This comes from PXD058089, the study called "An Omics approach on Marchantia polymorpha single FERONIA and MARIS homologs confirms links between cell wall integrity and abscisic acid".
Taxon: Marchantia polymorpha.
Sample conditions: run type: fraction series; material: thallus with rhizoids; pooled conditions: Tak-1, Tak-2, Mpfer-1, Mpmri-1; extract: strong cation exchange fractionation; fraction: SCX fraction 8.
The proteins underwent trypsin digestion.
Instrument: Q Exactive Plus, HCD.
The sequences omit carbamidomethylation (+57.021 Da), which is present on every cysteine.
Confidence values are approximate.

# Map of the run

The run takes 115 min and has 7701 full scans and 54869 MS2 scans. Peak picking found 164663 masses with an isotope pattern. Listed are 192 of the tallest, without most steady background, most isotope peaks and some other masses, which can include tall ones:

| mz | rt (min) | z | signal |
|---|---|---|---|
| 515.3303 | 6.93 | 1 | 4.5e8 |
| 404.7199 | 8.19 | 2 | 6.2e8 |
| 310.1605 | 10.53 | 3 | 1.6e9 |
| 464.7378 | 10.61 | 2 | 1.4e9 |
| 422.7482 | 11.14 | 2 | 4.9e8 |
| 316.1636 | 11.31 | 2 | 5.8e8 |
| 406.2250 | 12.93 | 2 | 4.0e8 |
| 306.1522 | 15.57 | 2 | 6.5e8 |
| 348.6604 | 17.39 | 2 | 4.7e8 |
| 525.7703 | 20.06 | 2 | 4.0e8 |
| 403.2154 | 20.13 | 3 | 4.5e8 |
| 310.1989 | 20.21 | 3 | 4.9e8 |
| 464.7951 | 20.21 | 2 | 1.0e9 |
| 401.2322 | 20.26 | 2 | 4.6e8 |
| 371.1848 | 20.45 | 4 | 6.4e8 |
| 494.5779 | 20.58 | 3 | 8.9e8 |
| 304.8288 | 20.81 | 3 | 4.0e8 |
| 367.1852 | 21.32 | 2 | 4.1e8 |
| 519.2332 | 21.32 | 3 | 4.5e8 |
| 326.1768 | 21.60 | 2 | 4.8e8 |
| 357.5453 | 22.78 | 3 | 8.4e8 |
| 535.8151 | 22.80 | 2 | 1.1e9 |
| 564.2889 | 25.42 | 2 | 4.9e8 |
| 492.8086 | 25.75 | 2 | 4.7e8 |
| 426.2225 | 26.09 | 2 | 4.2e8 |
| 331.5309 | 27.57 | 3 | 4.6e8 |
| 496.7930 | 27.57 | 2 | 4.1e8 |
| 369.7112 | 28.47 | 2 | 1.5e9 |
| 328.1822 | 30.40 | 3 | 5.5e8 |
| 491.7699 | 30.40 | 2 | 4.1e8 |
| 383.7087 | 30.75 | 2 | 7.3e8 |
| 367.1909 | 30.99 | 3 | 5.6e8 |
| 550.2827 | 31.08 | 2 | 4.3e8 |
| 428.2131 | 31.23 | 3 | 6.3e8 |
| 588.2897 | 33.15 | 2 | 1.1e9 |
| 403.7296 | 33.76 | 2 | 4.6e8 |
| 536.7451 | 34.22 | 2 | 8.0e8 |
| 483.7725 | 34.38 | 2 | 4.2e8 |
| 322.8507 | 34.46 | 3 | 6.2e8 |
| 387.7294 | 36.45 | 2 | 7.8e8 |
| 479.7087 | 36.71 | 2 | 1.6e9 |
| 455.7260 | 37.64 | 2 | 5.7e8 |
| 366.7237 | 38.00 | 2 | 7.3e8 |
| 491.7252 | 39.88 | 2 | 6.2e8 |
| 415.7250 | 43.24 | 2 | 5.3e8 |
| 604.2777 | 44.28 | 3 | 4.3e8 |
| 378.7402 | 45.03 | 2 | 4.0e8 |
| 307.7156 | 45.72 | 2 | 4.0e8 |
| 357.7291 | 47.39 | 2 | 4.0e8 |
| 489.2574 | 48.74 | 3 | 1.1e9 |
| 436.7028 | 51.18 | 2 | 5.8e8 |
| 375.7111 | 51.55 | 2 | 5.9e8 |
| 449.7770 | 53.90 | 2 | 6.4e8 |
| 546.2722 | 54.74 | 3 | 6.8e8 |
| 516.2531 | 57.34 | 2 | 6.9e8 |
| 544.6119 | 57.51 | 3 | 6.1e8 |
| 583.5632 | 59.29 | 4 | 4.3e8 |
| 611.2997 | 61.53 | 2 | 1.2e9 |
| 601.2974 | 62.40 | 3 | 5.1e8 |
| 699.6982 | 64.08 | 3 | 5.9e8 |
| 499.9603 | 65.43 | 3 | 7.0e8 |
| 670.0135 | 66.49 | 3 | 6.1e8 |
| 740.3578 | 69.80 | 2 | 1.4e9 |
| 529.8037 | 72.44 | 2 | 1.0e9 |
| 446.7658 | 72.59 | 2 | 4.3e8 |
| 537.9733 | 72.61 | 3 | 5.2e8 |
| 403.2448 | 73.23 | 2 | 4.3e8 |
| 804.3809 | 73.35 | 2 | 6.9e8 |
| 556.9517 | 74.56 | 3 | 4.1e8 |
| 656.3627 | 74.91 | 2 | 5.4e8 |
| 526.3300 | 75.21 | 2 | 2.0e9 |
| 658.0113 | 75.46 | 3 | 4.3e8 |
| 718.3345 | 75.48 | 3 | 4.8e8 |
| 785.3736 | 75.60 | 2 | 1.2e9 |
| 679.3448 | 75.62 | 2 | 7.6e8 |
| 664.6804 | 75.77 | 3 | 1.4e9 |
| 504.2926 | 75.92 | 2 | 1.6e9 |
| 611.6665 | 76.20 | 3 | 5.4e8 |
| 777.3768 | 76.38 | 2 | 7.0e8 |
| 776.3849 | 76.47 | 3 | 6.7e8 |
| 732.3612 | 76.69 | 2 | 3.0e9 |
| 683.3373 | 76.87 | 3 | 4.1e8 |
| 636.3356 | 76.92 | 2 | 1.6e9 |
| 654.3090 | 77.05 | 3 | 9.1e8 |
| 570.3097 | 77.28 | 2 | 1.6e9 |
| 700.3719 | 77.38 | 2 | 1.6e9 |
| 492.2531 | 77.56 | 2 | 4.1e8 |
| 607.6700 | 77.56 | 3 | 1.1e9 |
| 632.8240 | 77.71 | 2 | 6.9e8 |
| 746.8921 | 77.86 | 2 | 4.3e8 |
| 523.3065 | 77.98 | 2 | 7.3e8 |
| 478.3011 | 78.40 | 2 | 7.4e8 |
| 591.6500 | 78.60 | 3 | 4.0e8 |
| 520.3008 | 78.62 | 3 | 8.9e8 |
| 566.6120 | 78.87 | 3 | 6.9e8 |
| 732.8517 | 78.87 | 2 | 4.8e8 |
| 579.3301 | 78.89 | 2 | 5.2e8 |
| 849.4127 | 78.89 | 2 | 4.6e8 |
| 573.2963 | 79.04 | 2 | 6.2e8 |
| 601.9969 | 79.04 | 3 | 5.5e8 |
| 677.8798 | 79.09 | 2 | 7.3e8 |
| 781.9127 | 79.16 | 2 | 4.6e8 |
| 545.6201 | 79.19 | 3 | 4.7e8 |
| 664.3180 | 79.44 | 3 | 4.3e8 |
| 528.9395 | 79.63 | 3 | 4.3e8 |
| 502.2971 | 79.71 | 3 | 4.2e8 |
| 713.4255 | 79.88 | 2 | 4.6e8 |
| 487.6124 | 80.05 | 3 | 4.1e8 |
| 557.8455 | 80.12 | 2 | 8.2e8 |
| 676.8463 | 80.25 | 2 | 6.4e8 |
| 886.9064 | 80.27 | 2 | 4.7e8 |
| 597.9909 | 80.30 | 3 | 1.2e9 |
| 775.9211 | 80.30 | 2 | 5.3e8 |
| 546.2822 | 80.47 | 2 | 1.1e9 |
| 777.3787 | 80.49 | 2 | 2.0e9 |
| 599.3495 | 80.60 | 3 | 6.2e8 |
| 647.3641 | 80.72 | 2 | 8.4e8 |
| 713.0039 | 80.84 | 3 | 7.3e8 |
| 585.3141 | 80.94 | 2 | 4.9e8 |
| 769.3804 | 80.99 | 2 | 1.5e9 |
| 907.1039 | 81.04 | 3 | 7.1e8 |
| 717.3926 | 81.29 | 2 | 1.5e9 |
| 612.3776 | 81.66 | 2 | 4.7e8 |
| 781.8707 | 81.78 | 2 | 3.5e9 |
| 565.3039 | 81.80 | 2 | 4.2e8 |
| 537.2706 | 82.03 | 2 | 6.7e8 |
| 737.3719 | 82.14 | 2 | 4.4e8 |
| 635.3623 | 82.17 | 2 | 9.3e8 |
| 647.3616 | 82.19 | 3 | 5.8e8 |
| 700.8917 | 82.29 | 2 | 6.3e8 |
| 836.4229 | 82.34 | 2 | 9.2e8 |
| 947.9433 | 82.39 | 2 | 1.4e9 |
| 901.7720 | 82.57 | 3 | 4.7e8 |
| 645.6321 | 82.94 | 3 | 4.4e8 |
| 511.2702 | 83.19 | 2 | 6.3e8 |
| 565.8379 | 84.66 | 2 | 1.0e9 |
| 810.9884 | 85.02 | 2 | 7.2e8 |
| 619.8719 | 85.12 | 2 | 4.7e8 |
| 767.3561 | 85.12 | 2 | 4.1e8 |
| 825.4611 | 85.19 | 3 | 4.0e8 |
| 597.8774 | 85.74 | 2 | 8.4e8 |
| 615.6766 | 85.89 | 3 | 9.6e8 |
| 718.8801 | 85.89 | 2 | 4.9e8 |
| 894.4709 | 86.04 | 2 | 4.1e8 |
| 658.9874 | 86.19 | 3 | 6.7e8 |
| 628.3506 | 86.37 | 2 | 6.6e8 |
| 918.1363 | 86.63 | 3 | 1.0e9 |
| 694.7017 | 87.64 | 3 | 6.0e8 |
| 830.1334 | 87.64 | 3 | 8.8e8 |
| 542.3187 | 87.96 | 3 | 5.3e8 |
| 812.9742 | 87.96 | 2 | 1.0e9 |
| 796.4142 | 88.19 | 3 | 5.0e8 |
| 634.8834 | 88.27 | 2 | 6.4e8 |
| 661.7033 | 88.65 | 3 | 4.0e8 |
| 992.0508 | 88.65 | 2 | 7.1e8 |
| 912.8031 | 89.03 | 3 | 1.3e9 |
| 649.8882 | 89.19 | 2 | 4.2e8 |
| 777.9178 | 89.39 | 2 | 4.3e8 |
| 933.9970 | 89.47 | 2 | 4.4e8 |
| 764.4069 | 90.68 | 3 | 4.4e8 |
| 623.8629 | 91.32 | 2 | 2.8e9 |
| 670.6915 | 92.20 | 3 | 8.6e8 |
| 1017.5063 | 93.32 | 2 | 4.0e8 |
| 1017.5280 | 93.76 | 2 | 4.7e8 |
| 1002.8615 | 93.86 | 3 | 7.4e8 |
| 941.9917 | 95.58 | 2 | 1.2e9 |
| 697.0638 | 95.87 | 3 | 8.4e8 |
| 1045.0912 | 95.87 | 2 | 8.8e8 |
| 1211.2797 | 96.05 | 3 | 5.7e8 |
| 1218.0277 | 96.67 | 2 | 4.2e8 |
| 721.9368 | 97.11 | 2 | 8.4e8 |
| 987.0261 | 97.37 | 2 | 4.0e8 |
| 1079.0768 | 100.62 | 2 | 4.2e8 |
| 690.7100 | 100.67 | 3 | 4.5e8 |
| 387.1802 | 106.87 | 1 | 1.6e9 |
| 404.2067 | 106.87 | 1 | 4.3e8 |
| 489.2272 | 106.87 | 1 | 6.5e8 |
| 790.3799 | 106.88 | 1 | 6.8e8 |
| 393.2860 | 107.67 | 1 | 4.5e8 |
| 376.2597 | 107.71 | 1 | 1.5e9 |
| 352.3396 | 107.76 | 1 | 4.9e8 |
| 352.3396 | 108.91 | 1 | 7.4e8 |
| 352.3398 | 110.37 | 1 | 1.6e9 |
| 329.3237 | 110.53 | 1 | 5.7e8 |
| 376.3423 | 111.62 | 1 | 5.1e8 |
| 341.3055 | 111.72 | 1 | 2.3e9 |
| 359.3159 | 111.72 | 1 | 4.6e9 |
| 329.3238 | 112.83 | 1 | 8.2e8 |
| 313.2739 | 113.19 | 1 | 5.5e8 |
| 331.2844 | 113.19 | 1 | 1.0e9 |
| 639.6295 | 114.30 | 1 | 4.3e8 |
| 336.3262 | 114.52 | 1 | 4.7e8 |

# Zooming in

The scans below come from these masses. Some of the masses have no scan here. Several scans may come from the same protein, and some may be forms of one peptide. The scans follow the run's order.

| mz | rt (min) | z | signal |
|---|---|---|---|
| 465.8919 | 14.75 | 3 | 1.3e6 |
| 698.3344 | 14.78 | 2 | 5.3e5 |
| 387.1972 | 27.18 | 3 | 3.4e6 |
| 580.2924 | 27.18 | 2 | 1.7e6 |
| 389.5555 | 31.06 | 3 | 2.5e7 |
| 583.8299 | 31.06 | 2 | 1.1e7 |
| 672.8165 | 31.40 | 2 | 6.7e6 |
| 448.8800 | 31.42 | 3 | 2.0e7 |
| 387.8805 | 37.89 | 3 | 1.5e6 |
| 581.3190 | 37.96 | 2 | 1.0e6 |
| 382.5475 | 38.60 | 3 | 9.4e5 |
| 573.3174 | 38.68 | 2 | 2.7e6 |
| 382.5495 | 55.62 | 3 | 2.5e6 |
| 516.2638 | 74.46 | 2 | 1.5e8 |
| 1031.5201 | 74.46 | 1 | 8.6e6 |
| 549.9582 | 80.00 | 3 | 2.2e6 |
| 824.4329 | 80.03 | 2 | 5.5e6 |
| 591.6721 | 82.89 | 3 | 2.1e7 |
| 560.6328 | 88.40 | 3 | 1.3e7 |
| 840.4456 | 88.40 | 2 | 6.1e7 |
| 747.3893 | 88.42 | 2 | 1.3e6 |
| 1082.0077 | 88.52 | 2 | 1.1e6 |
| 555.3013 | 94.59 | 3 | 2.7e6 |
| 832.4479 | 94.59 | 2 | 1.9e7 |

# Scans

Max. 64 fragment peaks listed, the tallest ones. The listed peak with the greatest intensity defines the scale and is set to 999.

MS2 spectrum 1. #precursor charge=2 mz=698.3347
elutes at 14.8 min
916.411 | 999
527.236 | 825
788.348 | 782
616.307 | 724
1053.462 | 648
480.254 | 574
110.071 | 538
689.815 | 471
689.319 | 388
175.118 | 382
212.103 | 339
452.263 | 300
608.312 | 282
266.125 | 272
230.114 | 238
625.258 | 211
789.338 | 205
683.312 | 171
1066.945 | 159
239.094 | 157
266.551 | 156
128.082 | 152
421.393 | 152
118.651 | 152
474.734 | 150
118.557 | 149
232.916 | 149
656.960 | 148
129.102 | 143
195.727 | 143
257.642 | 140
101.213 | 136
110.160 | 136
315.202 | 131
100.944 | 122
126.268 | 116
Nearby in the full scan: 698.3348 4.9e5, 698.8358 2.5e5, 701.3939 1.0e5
Sequences that fit:
#1 ASALHQGDSPQER [99%]
From: Uncharacterized protein (AXG93_1154s1460, A0A176WTT7)
Assigned peaks: 175.118 y1, 616.307 y5, 788.348 y7, 916.411 y8, 1053.462 y9, 527.236 y9^2, 230.114 b3, 480.254 b5, 608.312 b6, 212.103 b3-18, 452.263 a5, 689.319 precursor-18^2, 689.815 precursor-17^2, 266.125 int. HQ, 110.071 imm H

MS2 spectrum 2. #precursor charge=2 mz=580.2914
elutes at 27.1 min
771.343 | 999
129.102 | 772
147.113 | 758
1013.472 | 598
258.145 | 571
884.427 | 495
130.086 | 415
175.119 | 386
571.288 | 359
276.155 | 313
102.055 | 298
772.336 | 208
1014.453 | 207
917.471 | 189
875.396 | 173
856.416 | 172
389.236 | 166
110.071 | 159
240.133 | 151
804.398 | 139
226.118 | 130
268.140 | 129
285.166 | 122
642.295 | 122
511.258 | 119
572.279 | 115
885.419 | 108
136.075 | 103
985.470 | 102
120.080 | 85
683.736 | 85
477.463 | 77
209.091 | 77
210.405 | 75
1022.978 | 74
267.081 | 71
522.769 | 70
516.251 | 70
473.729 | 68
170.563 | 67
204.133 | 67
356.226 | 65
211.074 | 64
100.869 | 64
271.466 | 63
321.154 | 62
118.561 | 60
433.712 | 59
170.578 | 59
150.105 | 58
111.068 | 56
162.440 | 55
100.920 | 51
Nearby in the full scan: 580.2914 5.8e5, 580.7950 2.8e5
Sequences that fit:
#1 QRPEMEIEK [99%]
From: Uncharacterized protein (AXG93_1154s1460, A0A176WTT7)
Assigned peaks: 147.113 y1, 276.155 y2, 389.236 y3, 285.166 b2, 511.258 b4, 642.295 b5, 771.343 b6, 884.427 b7, 1013.472 b8, 129.102 y1-18, 130.086 y1-17, 258.145 y2-18, 268.140 b2-17, 433.712 b7-18^2, 985.470 a8, 571.288 precursor-18^2, 102.055 imm E

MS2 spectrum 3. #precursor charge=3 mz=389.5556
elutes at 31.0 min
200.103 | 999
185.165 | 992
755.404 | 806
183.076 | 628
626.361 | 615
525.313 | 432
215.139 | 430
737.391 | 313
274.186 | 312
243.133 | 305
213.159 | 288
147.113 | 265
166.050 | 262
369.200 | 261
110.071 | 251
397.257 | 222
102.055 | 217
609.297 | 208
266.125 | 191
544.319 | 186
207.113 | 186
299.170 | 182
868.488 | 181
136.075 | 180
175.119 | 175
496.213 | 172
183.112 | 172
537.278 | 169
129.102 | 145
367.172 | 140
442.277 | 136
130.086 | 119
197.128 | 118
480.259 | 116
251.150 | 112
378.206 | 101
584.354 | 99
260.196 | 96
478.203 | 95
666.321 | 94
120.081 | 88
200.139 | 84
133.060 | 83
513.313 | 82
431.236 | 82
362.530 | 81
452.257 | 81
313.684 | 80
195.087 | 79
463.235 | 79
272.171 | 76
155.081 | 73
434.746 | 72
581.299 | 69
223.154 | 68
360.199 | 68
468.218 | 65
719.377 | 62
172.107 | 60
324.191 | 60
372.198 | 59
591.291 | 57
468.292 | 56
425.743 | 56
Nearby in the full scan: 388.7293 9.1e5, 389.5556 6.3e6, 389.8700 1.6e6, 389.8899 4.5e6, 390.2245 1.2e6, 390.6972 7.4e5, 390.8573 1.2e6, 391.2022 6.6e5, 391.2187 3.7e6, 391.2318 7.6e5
Sequences that fit:
#1 AQVIETGAHIK [99%]
From: Uncharacterized protein (AXG93_1154s1460, A0A176WTT7)
Assigned peaks: 147.113 y1, 260.196 y2, 397.257 y3, 468.292 y4, 525.313 y5, 626.361 y6, 313.684 y6^2, 755.404 y7, 378.206 y7^2, 868.488 y8, 434.746 y8^2, 200.103 b2, 299.170 b3, 129.102 y1-18, 130.086 y1-17, 737.391 y7-18, 369.200 y7-18^2, 425.743 y8-18^2, 183.076 b2-17, 172.107 a2, 185.165 int. VI-28, 213.159 int. VI, 215.139 int. IE-28, 223.154 int. HI-28, 243.133 int. IE, 251.150 int. HI, 266.125 int. GAH, 367.172 int. TGAH, 102.055 imm E, 110.071 imm H

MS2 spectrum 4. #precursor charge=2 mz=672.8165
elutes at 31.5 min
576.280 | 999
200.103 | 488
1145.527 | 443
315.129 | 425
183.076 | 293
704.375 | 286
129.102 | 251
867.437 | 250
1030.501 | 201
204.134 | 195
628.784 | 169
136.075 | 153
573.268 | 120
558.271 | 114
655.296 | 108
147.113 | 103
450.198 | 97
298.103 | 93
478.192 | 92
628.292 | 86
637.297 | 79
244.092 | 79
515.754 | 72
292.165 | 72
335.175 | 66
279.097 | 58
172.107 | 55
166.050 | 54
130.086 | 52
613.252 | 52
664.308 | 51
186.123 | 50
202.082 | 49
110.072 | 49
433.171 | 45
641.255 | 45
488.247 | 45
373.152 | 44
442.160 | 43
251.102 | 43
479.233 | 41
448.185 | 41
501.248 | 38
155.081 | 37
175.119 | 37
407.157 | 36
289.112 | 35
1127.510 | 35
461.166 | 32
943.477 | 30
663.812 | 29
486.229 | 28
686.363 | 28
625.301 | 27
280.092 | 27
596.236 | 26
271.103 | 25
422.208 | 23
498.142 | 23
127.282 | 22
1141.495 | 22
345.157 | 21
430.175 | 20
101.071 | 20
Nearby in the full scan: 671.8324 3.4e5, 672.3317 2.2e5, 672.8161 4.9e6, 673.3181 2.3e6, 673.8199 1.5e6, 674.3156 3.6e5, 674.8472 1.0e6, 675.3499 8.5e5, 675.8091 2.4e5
Sequences that fit:
#1 AQDYYKPGSMGK [99%]
From: Chlorophyll a-b binding protein, chloroplastic (AXG93_948s1250, A0A176VHT1)
Assigned peaks: 147.113 y1, 204.134 y2, 335.175 y3, 422.208 y4, 576.280 y6, 704.375 y7, 867.437 y8, 1030.501 y9, 515.754 y9^2, 1145.527 y10, 573.268 y10^2, 637.297 y11^2, 200.103 b2, 315.129 b3, 478.192 b4, 641.255 b5, 1141.495 b10, 129.102 y1-18, 130.086 y1-17, 186.123 y2-18, 558.271 y6-18, 686.363 y7-18, 1127.510 y10-18, 628.292 y11-18^2, 628.784 y11-17^2, 183.076 b2-17, 298.103 b3-17, 461.166 b4-17, 172.107 a2, 450.198 a4, 663.812 precursor-18^2, 664.308 precursor-17^2, 155.081 int. PG, 244.092 int. QD, 251.102 int. DY-28, 279.097 int. DY, 292.165 int. YK, 373.152 int. PGSM, 407.157 int. QDY, 430.175 int. PGSMG, 442.160 int. DYY, 101.071 imm Q, 136.075 imm Y

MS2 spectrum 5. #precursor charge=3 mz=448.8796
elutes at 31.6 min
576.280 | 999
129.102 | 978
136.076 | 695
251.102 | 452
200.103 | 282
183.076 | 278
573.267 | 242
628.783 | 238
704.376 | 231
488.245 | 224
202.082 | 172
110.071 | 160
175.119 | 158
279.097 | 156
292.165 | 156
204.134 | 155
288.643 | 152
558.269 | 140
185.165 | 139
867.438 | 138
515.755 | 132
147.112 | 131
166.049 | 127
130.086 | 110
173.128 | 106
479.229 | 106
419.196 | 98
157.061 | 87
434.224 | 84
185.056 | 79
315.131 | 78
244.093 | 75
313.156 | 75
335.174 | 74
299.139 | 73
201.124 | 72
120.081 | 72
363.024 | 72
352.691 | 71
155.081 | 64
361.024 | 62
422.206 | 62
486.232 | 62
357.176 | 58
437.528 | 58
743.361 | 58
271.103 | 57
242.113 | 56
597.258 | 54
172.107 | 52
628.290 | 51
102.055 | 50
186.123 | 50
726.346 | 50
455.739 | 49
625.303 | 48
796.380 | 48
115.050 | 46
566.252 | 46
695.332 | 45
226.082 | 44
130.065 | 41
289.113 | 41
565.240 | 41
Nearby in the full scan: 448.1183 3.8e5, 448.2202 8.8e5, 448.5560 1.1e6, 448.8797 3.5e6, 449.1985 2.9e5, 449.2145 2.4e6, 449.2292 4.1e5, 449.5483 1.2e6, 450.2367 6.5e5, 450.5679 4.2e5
The same neutral mass as scan 4, at another charge and at about the same time. Recurring here: scan 4's y2, y3, y4, y6, y7, y8, y9^2 and y10^2.
Sequences that fit:
#1 AQDYYKPGSMGK [99%]
From: Chlorophyll a-b binding protein, chloroplastic (AXG93_948s1250, A0A176VHT1)
Assigned peaks: 147.112 y1, 204.134 y2, 335.174 y3, 422.206 y4, 479.229 y5, 576.280 y6, 288.643 y6^2, 704.376 y7, 352.691 y7^2, 867.438 y8, 434.224 y8^2, 515.755 y9^2, 573.267 y10^2, 200.103 b2, 315.131 b3, 129.102 y1-18, 130.086 y1-17, 186.123 y2-18, 558.269 y6-18, 628.290 y11-18^2, 628.783 y11-17^2, 183.076 b2-17, 172.107 a2, 155.081 int. PG, 242.113 int. PGS, 244.093 int. QD, 251.102 int. DY-28, 279.097 int. DY, 292.165 int. YK, 136.076 imm Y

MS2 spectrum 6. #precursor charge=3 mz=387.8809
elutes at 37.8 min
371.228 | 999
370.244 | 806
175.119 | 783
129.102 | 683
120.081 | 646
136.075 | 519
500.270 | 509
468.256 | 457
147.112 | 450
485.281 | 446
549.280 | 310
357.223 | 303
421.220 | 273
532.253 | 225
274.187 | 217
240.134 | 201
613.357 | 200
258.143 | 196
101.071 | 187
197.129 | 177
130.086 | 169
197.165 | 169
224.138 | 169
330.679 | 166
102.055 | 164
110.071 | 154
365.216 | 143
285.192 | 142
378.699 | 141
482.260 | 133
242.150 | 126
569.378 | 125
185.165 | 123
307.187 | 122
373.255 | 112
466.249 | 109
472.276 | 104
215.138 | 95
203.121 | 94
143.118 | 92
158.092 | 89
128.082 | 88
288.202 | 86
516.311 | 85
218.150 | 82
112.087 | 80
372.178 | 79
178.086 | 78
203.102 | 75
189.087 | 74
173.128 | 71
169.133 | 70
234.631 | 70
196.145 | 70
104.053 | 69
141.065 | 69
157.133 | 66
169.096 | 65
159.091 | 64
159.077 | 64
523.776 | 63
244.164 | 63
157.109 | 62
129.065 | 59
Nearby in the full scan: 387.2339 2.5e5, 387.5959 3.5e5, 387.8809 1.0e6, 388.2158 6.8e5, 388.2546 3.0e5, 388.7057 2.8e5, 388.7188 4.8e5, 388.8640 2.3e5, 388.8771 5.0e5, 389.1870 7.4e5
Sequences that fit:
#1 KEELLQM(+15.99)VR [99%]
From: Uncharacterized protein (AXG93_1154s1460, A0A176WTT7)
Assigned peaks: 175.119 y1, 274.187 y2, 421.220 y3, 549.280 y4, 258.143 b2, 500.270 b4, 613.357 b5, 157.109 y1-18, 158.092 y1-17, 357.223 y3-64, 485.281 y4-64, 532.253 y4-17, 240.134 b2-18, 482.260 b4-18, 472.276 a4, 372.178 int. EEL, 101.071 imm Q, 102.055 imm E, 104.053 imm M, 112.087 imm R-17

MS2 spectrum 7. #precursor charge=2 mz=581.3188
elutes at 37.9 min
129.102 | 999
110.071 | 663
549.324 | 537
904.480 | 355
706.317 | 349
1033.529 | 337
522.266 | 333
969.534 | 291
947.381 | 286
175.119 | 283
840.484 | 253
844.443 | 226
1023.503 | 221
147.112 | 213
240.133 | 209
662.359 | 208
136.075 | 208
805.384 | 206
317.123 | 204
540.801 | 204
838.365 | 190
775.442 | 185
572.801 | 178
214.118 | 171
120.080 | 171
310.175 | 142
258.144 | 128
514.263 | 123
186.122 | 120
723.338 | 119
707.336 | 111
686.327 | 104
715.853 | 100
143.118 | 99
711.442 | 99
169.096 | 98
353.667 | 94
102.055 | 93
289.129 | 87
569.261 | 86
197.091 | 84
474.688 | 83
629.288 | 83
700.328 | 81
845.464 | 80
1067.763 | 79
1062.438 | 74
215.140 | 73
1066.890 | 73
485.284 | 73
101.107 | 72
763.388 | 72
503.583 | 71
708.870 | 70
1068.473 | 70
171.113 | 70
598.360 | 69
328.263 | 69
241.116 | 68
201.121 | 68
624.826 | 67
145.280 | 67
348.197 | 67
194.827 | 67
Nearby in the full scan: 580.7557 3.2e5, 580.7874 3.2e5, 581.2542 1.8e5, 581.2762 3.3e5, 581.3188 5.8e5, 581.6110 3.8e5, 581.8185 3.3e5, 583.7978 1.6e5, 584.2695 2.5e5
Sequences that fit:
#1 KEELLQM(+15.99)VR [99%]
From: Uncharacterized protein (AXG93_1154s1460, A0A176WTT7)
Assigned peaks: 175.119 y1, 662.359 y5, 775.442 y6, 904.480 y7, 1033.529 y8, 258.144 b2, 598.360 y5-64, 711.442 y6-64, 840.484 y7-64, 969.534 y8-64, 240.133 b2-18, 241.116 b2-17, 101.107 a1, 572.801 precursor-17^2, 102.055 imm E
Probably co-isolated: RVM(+15.99)SSEVVDSNPYSR, 3+, precursor 581.27. Ions: 522.266 y4, 706.317 b6, 723.338 y6, 805.384 b7, 838.365 y7

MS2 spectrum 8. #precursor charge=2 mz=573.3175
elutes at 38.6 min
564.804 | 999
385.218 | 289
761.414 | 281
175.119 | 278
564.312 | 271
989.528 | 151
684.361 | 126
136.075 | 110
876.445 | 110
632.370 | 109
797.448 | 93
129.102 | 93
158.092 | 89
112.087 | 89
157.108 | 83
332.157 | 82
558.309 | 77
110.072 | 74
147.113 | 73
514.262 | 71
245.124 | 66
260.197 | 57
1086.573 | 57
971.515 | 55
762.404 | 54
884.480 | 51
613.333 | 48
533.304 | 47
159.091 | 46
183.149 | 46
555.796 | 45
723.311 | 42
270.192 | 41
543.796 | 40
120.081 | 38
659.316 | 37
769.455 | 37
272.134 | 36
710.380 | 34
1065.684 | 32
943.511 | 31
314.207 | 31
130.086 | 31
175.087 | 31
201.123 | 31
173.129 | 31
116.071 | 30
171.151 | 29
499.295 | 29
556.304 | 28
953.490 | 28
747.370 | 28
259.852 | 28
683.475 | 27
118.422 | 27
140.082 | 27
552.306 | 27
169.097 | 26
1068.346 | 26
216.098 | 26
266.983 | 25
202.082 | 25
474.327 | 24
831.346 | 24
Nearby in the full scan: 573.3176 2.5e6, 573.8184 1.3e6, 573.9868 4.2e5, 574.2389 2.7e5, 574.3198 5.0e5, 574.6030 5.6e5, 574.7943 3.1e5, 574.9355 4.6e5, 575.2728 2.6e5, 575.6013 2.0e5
Sequences that fit:
#1 RLDEVALSSR [99%]
From: Uncharacterized protein (AXG93_1154s1460, A0A176WTT7)
Assigned peaks: 175.119 y1, 533.304 y5, 632.370 y6, 761.414 y7, 876.445 y8, 989.528 y9, 270.192 b2, 385.218 b3, 514.262 b4, 613.333 b5, 684.361 b6, 797.448 b7, 884.480 b8, 971.515 b9, 157.108 y1-18, 158.092 y1-17, 245.124 y2-17, 332.157 y3-17, 953.490 b9-18, 769.455 a7, 564.312 precursor-18^2, 564.804 precursor-17^2, 173.129 int. LS-28, 201.123 int. LS, 112.087 imm R-17

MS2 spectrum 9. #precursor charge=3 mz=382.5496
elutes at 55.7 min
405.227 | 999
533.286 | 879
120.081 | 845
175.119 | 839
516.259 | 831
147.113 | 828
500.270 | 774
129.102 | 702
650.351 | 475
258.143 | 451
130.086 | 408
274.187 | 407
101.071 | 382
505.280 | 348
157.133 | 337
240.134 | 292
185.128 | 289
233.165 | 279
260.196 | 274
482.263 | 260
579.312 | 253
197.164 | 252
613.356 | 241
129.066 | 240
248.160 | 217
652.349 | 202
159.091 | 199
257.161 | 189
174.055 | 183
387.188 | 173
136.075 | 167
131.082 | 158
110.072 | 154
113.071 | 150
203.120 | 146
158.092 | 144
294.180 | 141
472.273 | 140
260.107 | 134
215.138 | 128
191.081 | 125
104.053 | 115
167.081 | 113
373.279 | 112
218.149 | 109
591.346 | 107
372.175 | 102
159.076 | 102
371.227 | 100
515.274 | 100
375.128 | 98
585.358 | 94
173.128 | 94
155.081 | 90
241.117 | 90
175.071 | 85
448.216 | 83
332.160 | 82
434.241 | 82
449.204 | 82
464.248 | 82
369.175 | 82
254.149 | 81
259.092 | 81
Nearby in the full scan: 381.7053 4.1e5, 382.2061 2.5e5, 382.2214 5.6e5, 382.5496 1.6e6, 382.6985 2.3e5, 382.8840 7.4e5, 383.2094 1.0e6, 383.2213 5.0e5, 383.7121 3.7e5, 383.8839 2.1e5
Compared with scan 6, this peptide measures about 15.99 Da lighter. Shared peaks include scan 6's b2, b4, b5, y1 and y2. Moved by the same mass: that scan's y3 to 405.227, y4 to 533.286.
Sequences that fit:
#1 KEELLQMVR [99%]
From: Uncharacterized protein (AXG93_1154s1460, A0A176WTT7)
Assigned peaks: 175.119 y1, 274.187 y2, 405.227 y3, 203.120 y3^2, 533.286 y4, 258.143 b2, 387.188 b3, 500.270 b4, 613.356 b5, 158.092 y1-17, 257.161 y2-17, 515.274 y4-18, 516.259 y4-17, 240.134 b2-18, 241.117 b2-17, 369.175 b3-18, 482.263 b4-18, 472.273 a4, 585.358 a5, 259.092 int. EE, 260.107 int. QM, 372.175 int. EEL, 101.071 imm Q, 104.053 imm M

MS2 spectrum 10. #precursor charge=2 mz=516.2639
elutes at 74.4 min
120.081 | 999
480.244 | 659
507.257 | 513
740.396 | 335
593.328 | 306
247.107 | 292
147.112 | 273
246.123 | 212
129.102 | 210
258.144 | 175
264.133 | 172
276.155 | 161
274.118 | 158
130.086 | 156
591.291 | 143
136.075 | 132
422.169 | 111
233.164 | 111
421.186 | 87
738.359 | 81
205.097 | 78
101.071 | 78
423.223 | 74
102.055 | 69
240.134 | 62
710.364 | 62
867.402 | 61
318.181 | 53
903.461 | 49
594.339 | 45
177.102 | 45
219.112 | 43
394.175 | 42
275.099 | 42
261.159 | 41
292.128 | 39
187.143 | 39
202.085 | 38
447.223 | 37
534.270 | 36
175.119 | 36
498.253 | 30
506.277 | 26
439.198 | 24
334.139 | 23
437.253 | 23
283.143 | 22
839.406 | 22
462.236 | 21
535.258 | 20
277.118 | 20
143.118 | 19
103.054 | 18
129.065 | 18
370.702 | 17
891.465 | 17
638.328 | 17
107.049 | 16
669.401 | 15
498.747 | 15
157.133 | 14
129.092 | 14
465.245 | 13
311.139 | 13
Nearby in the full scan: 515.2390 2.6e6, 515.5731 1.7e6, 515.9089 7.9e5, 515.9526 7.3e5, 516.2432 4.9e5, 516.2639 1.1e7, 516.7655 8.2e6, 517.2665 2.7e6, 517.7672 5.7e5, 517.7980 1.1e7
Sequences that fit:
#1 QYFLGFEK [99%]
From: Chlorophyll a-b binding protein, chloroplastic (AXG93_948s1250, A0A176VHT1)
Assigned peaks: 147.112 y1, 276.155 y2, 423.223 y3, 480.244 y4, 593.328 y5, 740.396 y6, 370.702 y6^2, 903.461 y7, 292.128 b2, 439.198 b3, 129.102 y1-18, 130.086 y1-17, 258.144 y2-18, 462.236 y4-18, 274.118 b2-18, 275.099 b2-17, 421.186 b3-18, 422.169 b3-17, 534.270 b4-18, 535.258 b4-17, 591.291 b5-18, 738.359 b6-18, 867.402 b7-18, 101.071 a1, 264.133 a2, 507.257 precursor-18^2, 177.102 int. GF-28, 205.097 int. GF, 233.164 int. FL-28, 261.159 int. FL, 277.118 int. FE, 283.143 int. YF-28, 311.139 int. YF, 318.181 int. FLG, 334.139 int. GFE, 447.223 int. LGFE, 465.245 int. FLGF, 102.055 imm E, 120.081 imm F, 136.075 imm Y

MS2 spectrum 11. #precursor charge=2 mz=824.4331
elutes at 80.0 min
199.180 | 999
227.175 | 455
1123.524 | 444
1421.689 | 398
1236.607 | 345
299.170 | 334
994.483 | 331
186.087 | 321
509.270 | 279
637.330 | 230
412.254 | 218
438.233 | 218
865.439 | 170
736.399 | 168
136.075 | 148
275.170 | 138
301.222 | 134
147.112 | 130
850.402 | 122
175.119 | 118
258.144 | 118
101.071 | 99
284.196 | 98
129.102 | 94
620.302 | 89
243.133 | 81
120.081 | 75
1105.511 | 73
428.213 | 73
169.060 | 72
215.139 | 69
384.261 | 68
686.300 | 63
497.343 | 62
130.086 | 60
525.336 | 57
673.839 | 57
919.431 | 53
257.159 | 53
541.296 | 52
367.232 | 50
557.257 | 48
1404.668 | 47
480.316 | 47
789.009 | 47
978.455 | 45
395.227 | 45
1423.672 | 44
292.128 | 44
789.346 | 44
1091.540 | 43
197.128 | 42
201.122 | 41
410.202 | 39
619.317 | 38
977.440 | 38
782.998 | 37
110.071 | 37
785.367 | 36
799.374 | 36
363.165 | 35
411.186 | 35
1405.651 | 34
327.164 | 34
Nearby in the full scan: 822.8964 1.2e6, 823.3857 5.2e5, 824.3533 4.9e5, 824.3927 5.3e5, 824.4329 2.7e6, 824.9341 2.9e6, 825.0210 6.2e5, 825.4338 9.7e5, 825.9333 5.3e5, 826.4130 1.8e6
Sequences that fit:
#1 LIGQLEEEVQAYQK [99%]
From: Uncharacterized protein (AXG93_1154s1460, A0A176WTT7)
Assigned peaks: 147.112 y1, 275.170 y2, 438.233 y3, 509.270 y4, 637.330 y5, 736.399 y6, 865.439 y7, 994.483 y8, 1123.524 y9, 1236.607 y10, 1421.689 y12, 227.175 b2, 284.196 b3, 412.254 b4, 525.336 b5, 129.102 y1-18, 130.086 y1-17, 257.159 y2-18, 258.144 y2-17, 620.302 y5-17, 1105.511 y9-18, 1404.668 y12-17, 395.227 b4-17, 199.180 a2, 384.261 a4, 497.343 a5, 186.087 int. GQ, 215.139 int. LE-28, 243.133 int. LE, 292.128 int. YQ, 299.170 int. IGQ, 363.165 int. QAY, 428.213 int. GQLE, 101.071 imm Q, 136.075 imm Y

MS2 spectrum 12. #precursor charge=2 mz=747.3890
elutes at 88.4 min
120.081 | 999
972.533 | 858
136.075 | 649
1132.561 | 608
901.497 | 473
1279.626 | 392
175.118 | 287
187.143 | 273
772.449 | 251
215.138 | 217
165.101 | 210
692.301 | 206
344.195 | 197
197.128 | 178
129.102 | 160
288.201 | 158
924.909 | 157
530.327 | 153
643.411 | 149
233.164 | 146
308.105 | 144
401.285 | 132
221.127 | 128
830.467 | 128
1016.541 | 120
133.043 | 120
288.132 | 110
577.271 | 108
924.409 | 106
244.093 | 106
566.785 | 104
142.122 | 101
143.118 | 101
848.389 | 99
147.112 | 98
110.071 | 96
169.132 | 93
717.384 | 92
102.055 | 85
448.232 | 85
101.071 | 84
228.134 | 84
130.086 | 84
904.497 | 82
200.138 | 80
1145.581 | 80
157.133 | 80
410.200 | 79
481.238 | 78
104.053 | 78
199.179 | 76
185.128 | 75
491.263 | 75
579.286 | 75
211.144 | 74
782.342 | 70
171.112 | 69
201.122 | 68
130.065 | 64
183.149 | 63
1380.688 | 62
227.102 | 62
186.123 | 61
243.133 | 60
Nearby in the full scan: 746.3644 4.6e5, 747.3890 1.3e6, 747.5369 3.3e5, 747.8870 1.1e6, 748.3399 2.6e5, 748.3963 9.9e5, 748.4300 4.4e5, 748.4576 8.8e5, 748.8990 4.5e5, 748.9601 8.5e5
Sequences that fit:
#1 LTFCAEELEILR [99%]
From: Uncharacterized protein (AXG93_1154s1460, A0A176WTT7)
Assigned peaks: 175.118 y1, 288.201 y2, 401.285 y3, 530.327 y4, 643.411 y5, 772.449 y6, 901.497 y7, 972.533 y8, 1132.561 y9, 566.785 y9^2, 1279.626 y10, 1380.688 y11, 215.138 b2, 197.128 b2-18, 344.195 b3-18, 187.143 a2, 243.133 int. EL, 308.105 int. FC, 102.055 imm E, 120.081 imm F, 133.043 imm C(cam)

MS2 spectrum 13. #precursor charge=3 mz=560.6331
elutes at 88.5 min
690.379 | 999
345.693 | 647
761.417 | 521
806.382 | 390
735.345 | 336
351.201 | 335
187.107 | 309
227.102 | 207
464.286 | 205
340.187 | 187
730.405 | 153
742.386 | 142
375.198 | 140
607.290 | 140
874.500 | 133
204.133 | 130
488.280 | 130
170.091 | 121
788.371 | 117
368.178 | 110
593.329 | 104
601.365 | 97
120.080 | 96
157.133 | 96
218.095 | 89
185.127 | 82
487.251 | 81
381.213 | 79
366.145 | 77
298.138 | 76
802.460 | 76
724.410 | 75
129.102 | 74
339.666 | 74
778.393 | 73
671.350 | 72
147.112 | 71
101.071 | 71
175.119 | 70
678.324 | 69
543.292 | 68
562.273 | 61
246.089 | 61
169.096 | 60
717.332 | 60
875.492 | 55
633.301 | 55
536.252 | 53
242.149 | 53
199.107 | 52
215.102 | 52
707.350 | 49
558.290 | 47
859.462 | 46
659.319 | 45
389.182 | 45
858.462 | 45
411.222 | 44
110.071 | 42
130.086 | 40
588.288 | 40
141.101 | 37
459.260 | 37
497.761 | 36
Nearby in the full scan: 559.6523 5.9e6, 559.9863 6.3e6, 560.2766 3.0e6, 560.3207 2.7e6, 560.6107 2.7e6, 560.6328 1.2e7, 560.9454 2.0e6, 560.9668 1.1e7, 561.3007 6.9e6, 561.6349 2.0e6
Sequences that fit:
#1 FAM(+15.99)LGAAGAIAPEIFGK [99%]
From: Chlorophyll a-b binding protein, chloroplastic (AXG93_948s1250, A0A176VHT1)
Assigned peaks: 147.112 y1, 204.133 y2, 351.201 y3, 464.286 y4, 593.329 y5, 690.379 y6, 345.693 y6^2, 761.417 y7, 381.213 y7^2, 874.500 y8, 366.145 b3, 536.252 b5, 607.290 b6, 678.324 b7, 735.345 b8, 806.382 b9, 129.102 y1-18, 130.086 y1-17, 187.107 y2-17, 543.292 b6-64, 671.350 b8-64, 717.332 b8-18, 742.386 b9-64, 788.371 b9-18, 707.350 a8, 778.393 a9, 141.101 int. AP-28, 157.133 int. AI-28, 169.096 int. AP, 185.127 int. AI, 199.107 int. PE-28, 227.102 int. PE, 242.149 int. LGA, 298.138 int. APE, 340.187 int. PEI, 389.182 int. AM(+15.99)LG, 411.222 int. IAPE, 487.251 int. PEIF, 120.080 imm F
Probably co-isolated: NMSVEM(+15.99)LQELLAER, 3+, precursor 560.28. Ions: 175.119 y1, 246.089 b2, 375.198 y3, 488.280 y4, 601.365 y5, 730.405 y6, 858.462 y7

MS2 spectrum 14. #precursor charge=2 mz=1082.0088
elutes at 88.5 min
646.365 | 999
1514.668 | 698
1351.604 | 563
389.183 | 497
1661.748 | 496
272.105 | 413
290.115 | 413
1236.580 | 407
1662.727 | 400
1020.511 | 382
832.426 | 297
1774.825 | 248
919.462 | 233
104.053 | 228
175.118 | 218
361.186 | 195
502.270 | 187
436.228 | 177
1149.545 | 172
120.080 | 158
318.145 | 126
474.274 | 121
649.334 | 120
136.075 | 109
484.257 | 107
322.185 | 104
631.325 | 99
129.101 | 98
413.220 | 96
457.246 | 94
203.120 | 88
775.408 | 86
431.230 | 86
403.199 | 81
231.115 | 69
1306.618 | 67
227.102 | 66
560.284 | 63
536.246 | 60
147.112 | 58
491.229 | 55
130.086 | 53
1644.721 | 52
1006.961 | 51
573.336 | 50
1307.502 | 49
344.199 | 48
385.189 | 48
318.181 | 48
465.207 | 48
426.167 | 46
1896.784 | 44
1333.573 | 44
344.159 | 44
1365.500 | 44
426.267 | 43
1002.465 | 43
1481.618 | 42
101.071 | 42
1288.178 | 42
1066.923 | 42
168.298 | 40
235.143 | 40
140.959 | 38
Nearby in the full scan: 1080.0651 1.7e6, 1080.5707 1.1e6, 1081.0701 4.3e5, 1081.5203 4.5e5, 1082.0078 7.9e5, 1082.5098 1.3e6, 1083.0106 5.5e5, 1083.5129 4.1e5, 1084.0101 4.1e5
Sequences that fit:
#1 ASMVLFYDSETSGEPLNFR [99%]
From: Uncharacterized protein (AXG93_1154s1460, A0A176WTT7)
Assigned peaks: 175.118 y1, 322.185 y2, 436.228 y3, 646.365 y5, 775.408 y6, 832.426 y7, 919.462 y8, 1020.511 y9, 1149.545 y10, 1236.580 y11, 1351.604 y12, 1514.668 y13, 1661.748 y14, 1774.825 y15, 290.115 b3, 389.183 b4, 502.270 b5, 649.334 b6, 1644.721 y14-17, 272.105 b3-18, 484.257 b5-18, 631.325 b6-18, 361.186 a4, 474.274 a5, 203.120 int. MV-28, 227.102 int. EP, 231.115 int. MV, 318.145 int. SMV, 344.199 int. MVL, 426.167 int. FYD, 431.230 int. SMVL, 104.053 imm M, 120.080 imm F, 136.075 imm Y

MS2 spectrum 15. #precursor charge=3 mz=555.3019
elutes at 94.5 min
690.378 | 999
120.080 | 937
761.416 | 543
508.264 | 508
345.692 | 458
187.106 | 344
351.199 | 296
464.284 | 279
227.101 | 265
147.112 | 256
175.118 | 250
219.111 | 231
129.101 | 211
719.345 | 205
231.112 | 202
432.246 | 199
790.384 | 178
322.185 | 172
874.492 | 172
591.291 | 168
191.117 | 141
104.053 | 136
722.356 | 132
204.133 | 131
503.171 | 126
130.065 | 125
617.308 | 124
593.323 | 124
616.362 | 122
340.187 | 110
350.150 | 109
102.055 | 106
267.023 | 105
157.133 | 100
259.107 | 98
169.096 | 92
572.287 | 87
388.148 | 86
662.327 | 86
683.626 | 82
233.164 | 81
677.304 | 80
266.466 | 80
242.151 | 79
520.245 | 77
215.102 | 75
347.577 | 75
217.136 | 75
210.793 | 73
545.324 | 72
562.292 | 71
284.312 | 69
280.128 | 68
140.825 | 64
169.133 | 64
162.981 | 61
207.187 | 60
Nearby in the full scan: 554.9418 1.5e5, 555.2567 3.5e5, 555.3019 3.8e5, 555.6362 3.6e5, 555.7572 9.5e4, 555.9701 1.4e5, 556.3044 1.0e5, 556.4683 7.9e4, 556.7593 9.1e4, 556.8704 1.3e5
Relative to scan 13, this peptide measures about 15.99 Da lighter. Recurring here: scan 13's y2, y3, y4, y5, y6, y6^2, y7 and y8. Moved by the same mass: that scan's b3 to 350.150, b6 to 591.291, b7 to 662.327, b8 to 719.345, b9 to 790.384.
Sequences that fit:
#1 FAMLGAAGAIAPEIFGK [99%]
From: Chlorophyll a-b binding protein, chloroplastic (AXG93_948s1250, A0A176VHT1)
Assigned peaks: 147.112 y1, 204.133 y2, 351.199 y3, 464.284 y4, 593.323 y5, 690.378 y6, 345.692 y6^2, 761.416 y7, 874.492 y8, 219.111 b2, 350.150 b3, 591.291 b6, 662.327 b7, 719.345 b8, 790.384 b9, 129.101 y1-18, 187.106 y2-17, 191.117 a2, 169.096 int. AP, 227.101 int. PE, 102.055 imm E, 104.053 imm M, 120.080 imm F

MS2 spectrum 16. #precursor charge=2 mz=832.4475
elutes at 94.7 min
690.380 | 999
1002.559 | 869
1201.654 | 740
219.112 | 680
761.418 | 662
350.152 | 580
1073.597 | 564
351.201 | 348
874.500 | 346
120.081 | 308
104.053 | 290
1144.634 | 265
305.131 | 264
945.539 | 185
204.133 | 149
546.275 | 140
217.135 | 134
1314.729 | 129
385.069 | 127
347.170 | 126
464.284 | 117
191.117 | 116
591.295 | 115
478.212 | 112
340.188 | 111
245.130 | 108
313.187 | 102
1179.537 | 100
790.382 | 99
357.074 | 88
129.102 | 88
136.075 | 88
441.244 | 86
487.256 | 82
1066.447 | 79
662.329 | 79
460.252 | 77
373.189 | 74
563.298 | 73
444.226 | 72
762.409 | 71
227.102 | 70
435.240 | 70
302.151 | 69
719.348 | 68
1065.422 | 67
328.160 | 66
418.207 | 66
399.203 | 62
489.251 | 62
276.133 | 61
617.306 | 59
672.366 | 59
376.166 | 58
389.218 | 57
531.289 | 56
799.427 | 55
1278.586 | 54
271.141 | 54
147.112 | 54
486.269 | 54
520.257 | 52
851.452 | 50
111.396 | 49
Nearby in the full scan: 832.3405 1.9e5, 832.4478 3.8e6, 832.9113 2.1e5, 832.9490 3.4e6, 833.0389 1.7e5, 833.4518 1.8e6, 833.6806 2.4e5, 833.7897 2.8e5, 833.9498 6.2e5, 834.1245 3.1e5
The same neutral mass as scan 15, at another charge and at about the same time. Shared peaks include scan 15's b9, y1, y2, y3, y4, y6, y7 and y8.
Sequences that fit:
#1 FAMLGAAGAIAPEIFGK [99%]
From: Chlorophyll a-b binding protein, chloroplastic (AXG93_948s1250, A0A176VHT1)
Assigned peaks: 147.112 y1, 204.133 y2, 351.201 y3, 464.284 y4, 690.380 y6, 761.418 y7, 874.500 y8, 945.539 y9, 1002.559 y10, 1073.597 y11, 1144.634 y12, 1201.654 y13, 1314.729 y14, 219.112 b2, 350.152 b3, 520.257 b5, 591.295 b6, 662.329 b7, 719.348 b8, 790.382 b9, 129.102 y1-18, 672.366 y6-18, 191.117 a2, 563.298 a6, 217.135 int. ML-28, 227.102 int. PE, 245.130 int. ML, 271.141 int. AAGA, 302.151 int. MLG, 313.187 int. LGAA, 340.188 int. PEI, 373.189 int. AMLG, 487.256 int. PEIF, 104.053 imm M, 120.081 imm F

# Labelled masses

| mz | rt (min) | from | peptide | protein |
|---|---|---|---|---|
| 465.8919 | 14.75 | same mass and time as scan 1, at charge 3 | ASALHQGDSPQER | Uncharacterized protein (A0A176WTT7) |
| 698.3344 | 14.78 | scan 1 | ASALHQGDSPQER | Uncharacterized protein (A0A176WTT7) |
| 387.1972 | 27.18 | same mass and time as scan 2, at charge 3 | QRPEMEIEK | Uncharacterized protein (A0A176WTT7) |
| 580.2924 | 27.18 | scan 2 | QRPEMEIEK | Uncharacterized protein (A0A176WTT7) |
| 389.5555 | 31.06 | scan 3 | AQVIETGAHIK | Uncharacterized protein (A0A176WTT7) |
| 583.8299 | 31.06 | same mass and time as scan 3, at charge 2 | AQVIETGAHIK | Uncharacterized protein (A0A176WTT7) |
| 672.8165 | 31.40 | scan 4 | AQDYYKPGSMGK | Chlorophyll a-b binding protein, chloroplastic (A0A176VHT1) |
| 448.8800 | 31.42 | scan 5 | AQDYYKPGSMGK | Chlorophyll a-b binding protein, chloroplastic (A0A176VHT1) |
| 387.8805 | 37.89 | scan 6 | KEELLQM(+15.99)VR | Uncharacterized protein (A0A176WTT7) |
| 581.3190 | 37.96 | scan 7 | KEELLQM(+15.99)VR | Uncharacterized protein (A0A176WTT7) |
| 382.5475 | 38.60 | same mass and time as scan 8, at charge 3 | RLDEVALSSR | Uncharacterized protein (A0A176WTT7) |
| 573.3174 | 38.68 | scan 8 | RLDEVALSSR | Uncharacterized protein (A0A176WTT7) |
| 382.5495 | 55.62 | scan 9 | KEELLQMVR | Uncharacterized protein (A0A176WTT7) |
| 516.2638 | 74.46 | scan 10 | QYFLGFEK | Chlorophyll a-b binding protein, chloroplastic (A0A176VHT1) |
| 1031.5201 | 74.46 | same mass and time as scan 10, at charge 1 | QYFLGFEK | Chlorophyll a-b binding protein, chloroplastic (A0A176VHT1) |
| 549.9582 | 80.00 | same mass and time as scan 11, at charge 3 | LIGQLEEEVQAYQK | Uncharacterized protein (A0A176WTT7) |
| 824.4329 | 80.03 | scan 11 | LIGQLEEEVQAYQK | Uncharacterized protein (A0A176WTT7) |
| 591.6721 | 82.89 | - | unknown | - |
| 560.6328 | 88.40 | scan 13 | FAM(+15.99)LGAAGAIAPEIFGK | Chlorophyll a-b binding protein, chloroplastic (A0A176VHT1) |
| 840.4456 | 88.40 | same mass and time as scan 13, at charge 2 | FAM(+15.99)LGAAGAIAPEIFGK | Chlorophyll a-b binding protein, chloroplastic (A0A176VHT1) |
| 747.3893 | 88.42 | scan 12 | LTFCAEELEILR | Uncharacterized protein (A0A176WTT7) |
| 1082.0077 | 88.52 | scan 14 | ASMVLFYDSETSGEPLNFR | Uncharacterized protein (A0A176WTT7) |
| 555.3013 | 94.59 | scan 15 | FAMLGAAGAIAPEIFGK | Chlorophyll a-b binding protein, chloroplastic (A0A176VHT1) |
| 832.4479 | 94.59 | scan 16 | FAMLGAAGAIAPEIFGK | Chlorophyll a-b binding protein, chloroplastic (A0A176VHT1) |

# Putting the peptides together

- Scans 1, 2, 3, 6, 7, 8, 9, 11, 12 and 14: 8 peptides of Uncharacterized protein (AXG93_1154s1460, A0A176WTT7). These scans cover residues 67-76, 133-151, 227-235, 307-319, 504-515, 557-570, 601-609 and 624-634 of its 706 residues.
- Scans 4, 5, 10, 13, 15 and 16: 3 peptides of Chlorophyll a-b binding protein, chloroplastic (AXG93_948s1250, A0A176VHT1). These scans cover residues 112-128 and 177-196 of its 279 residues.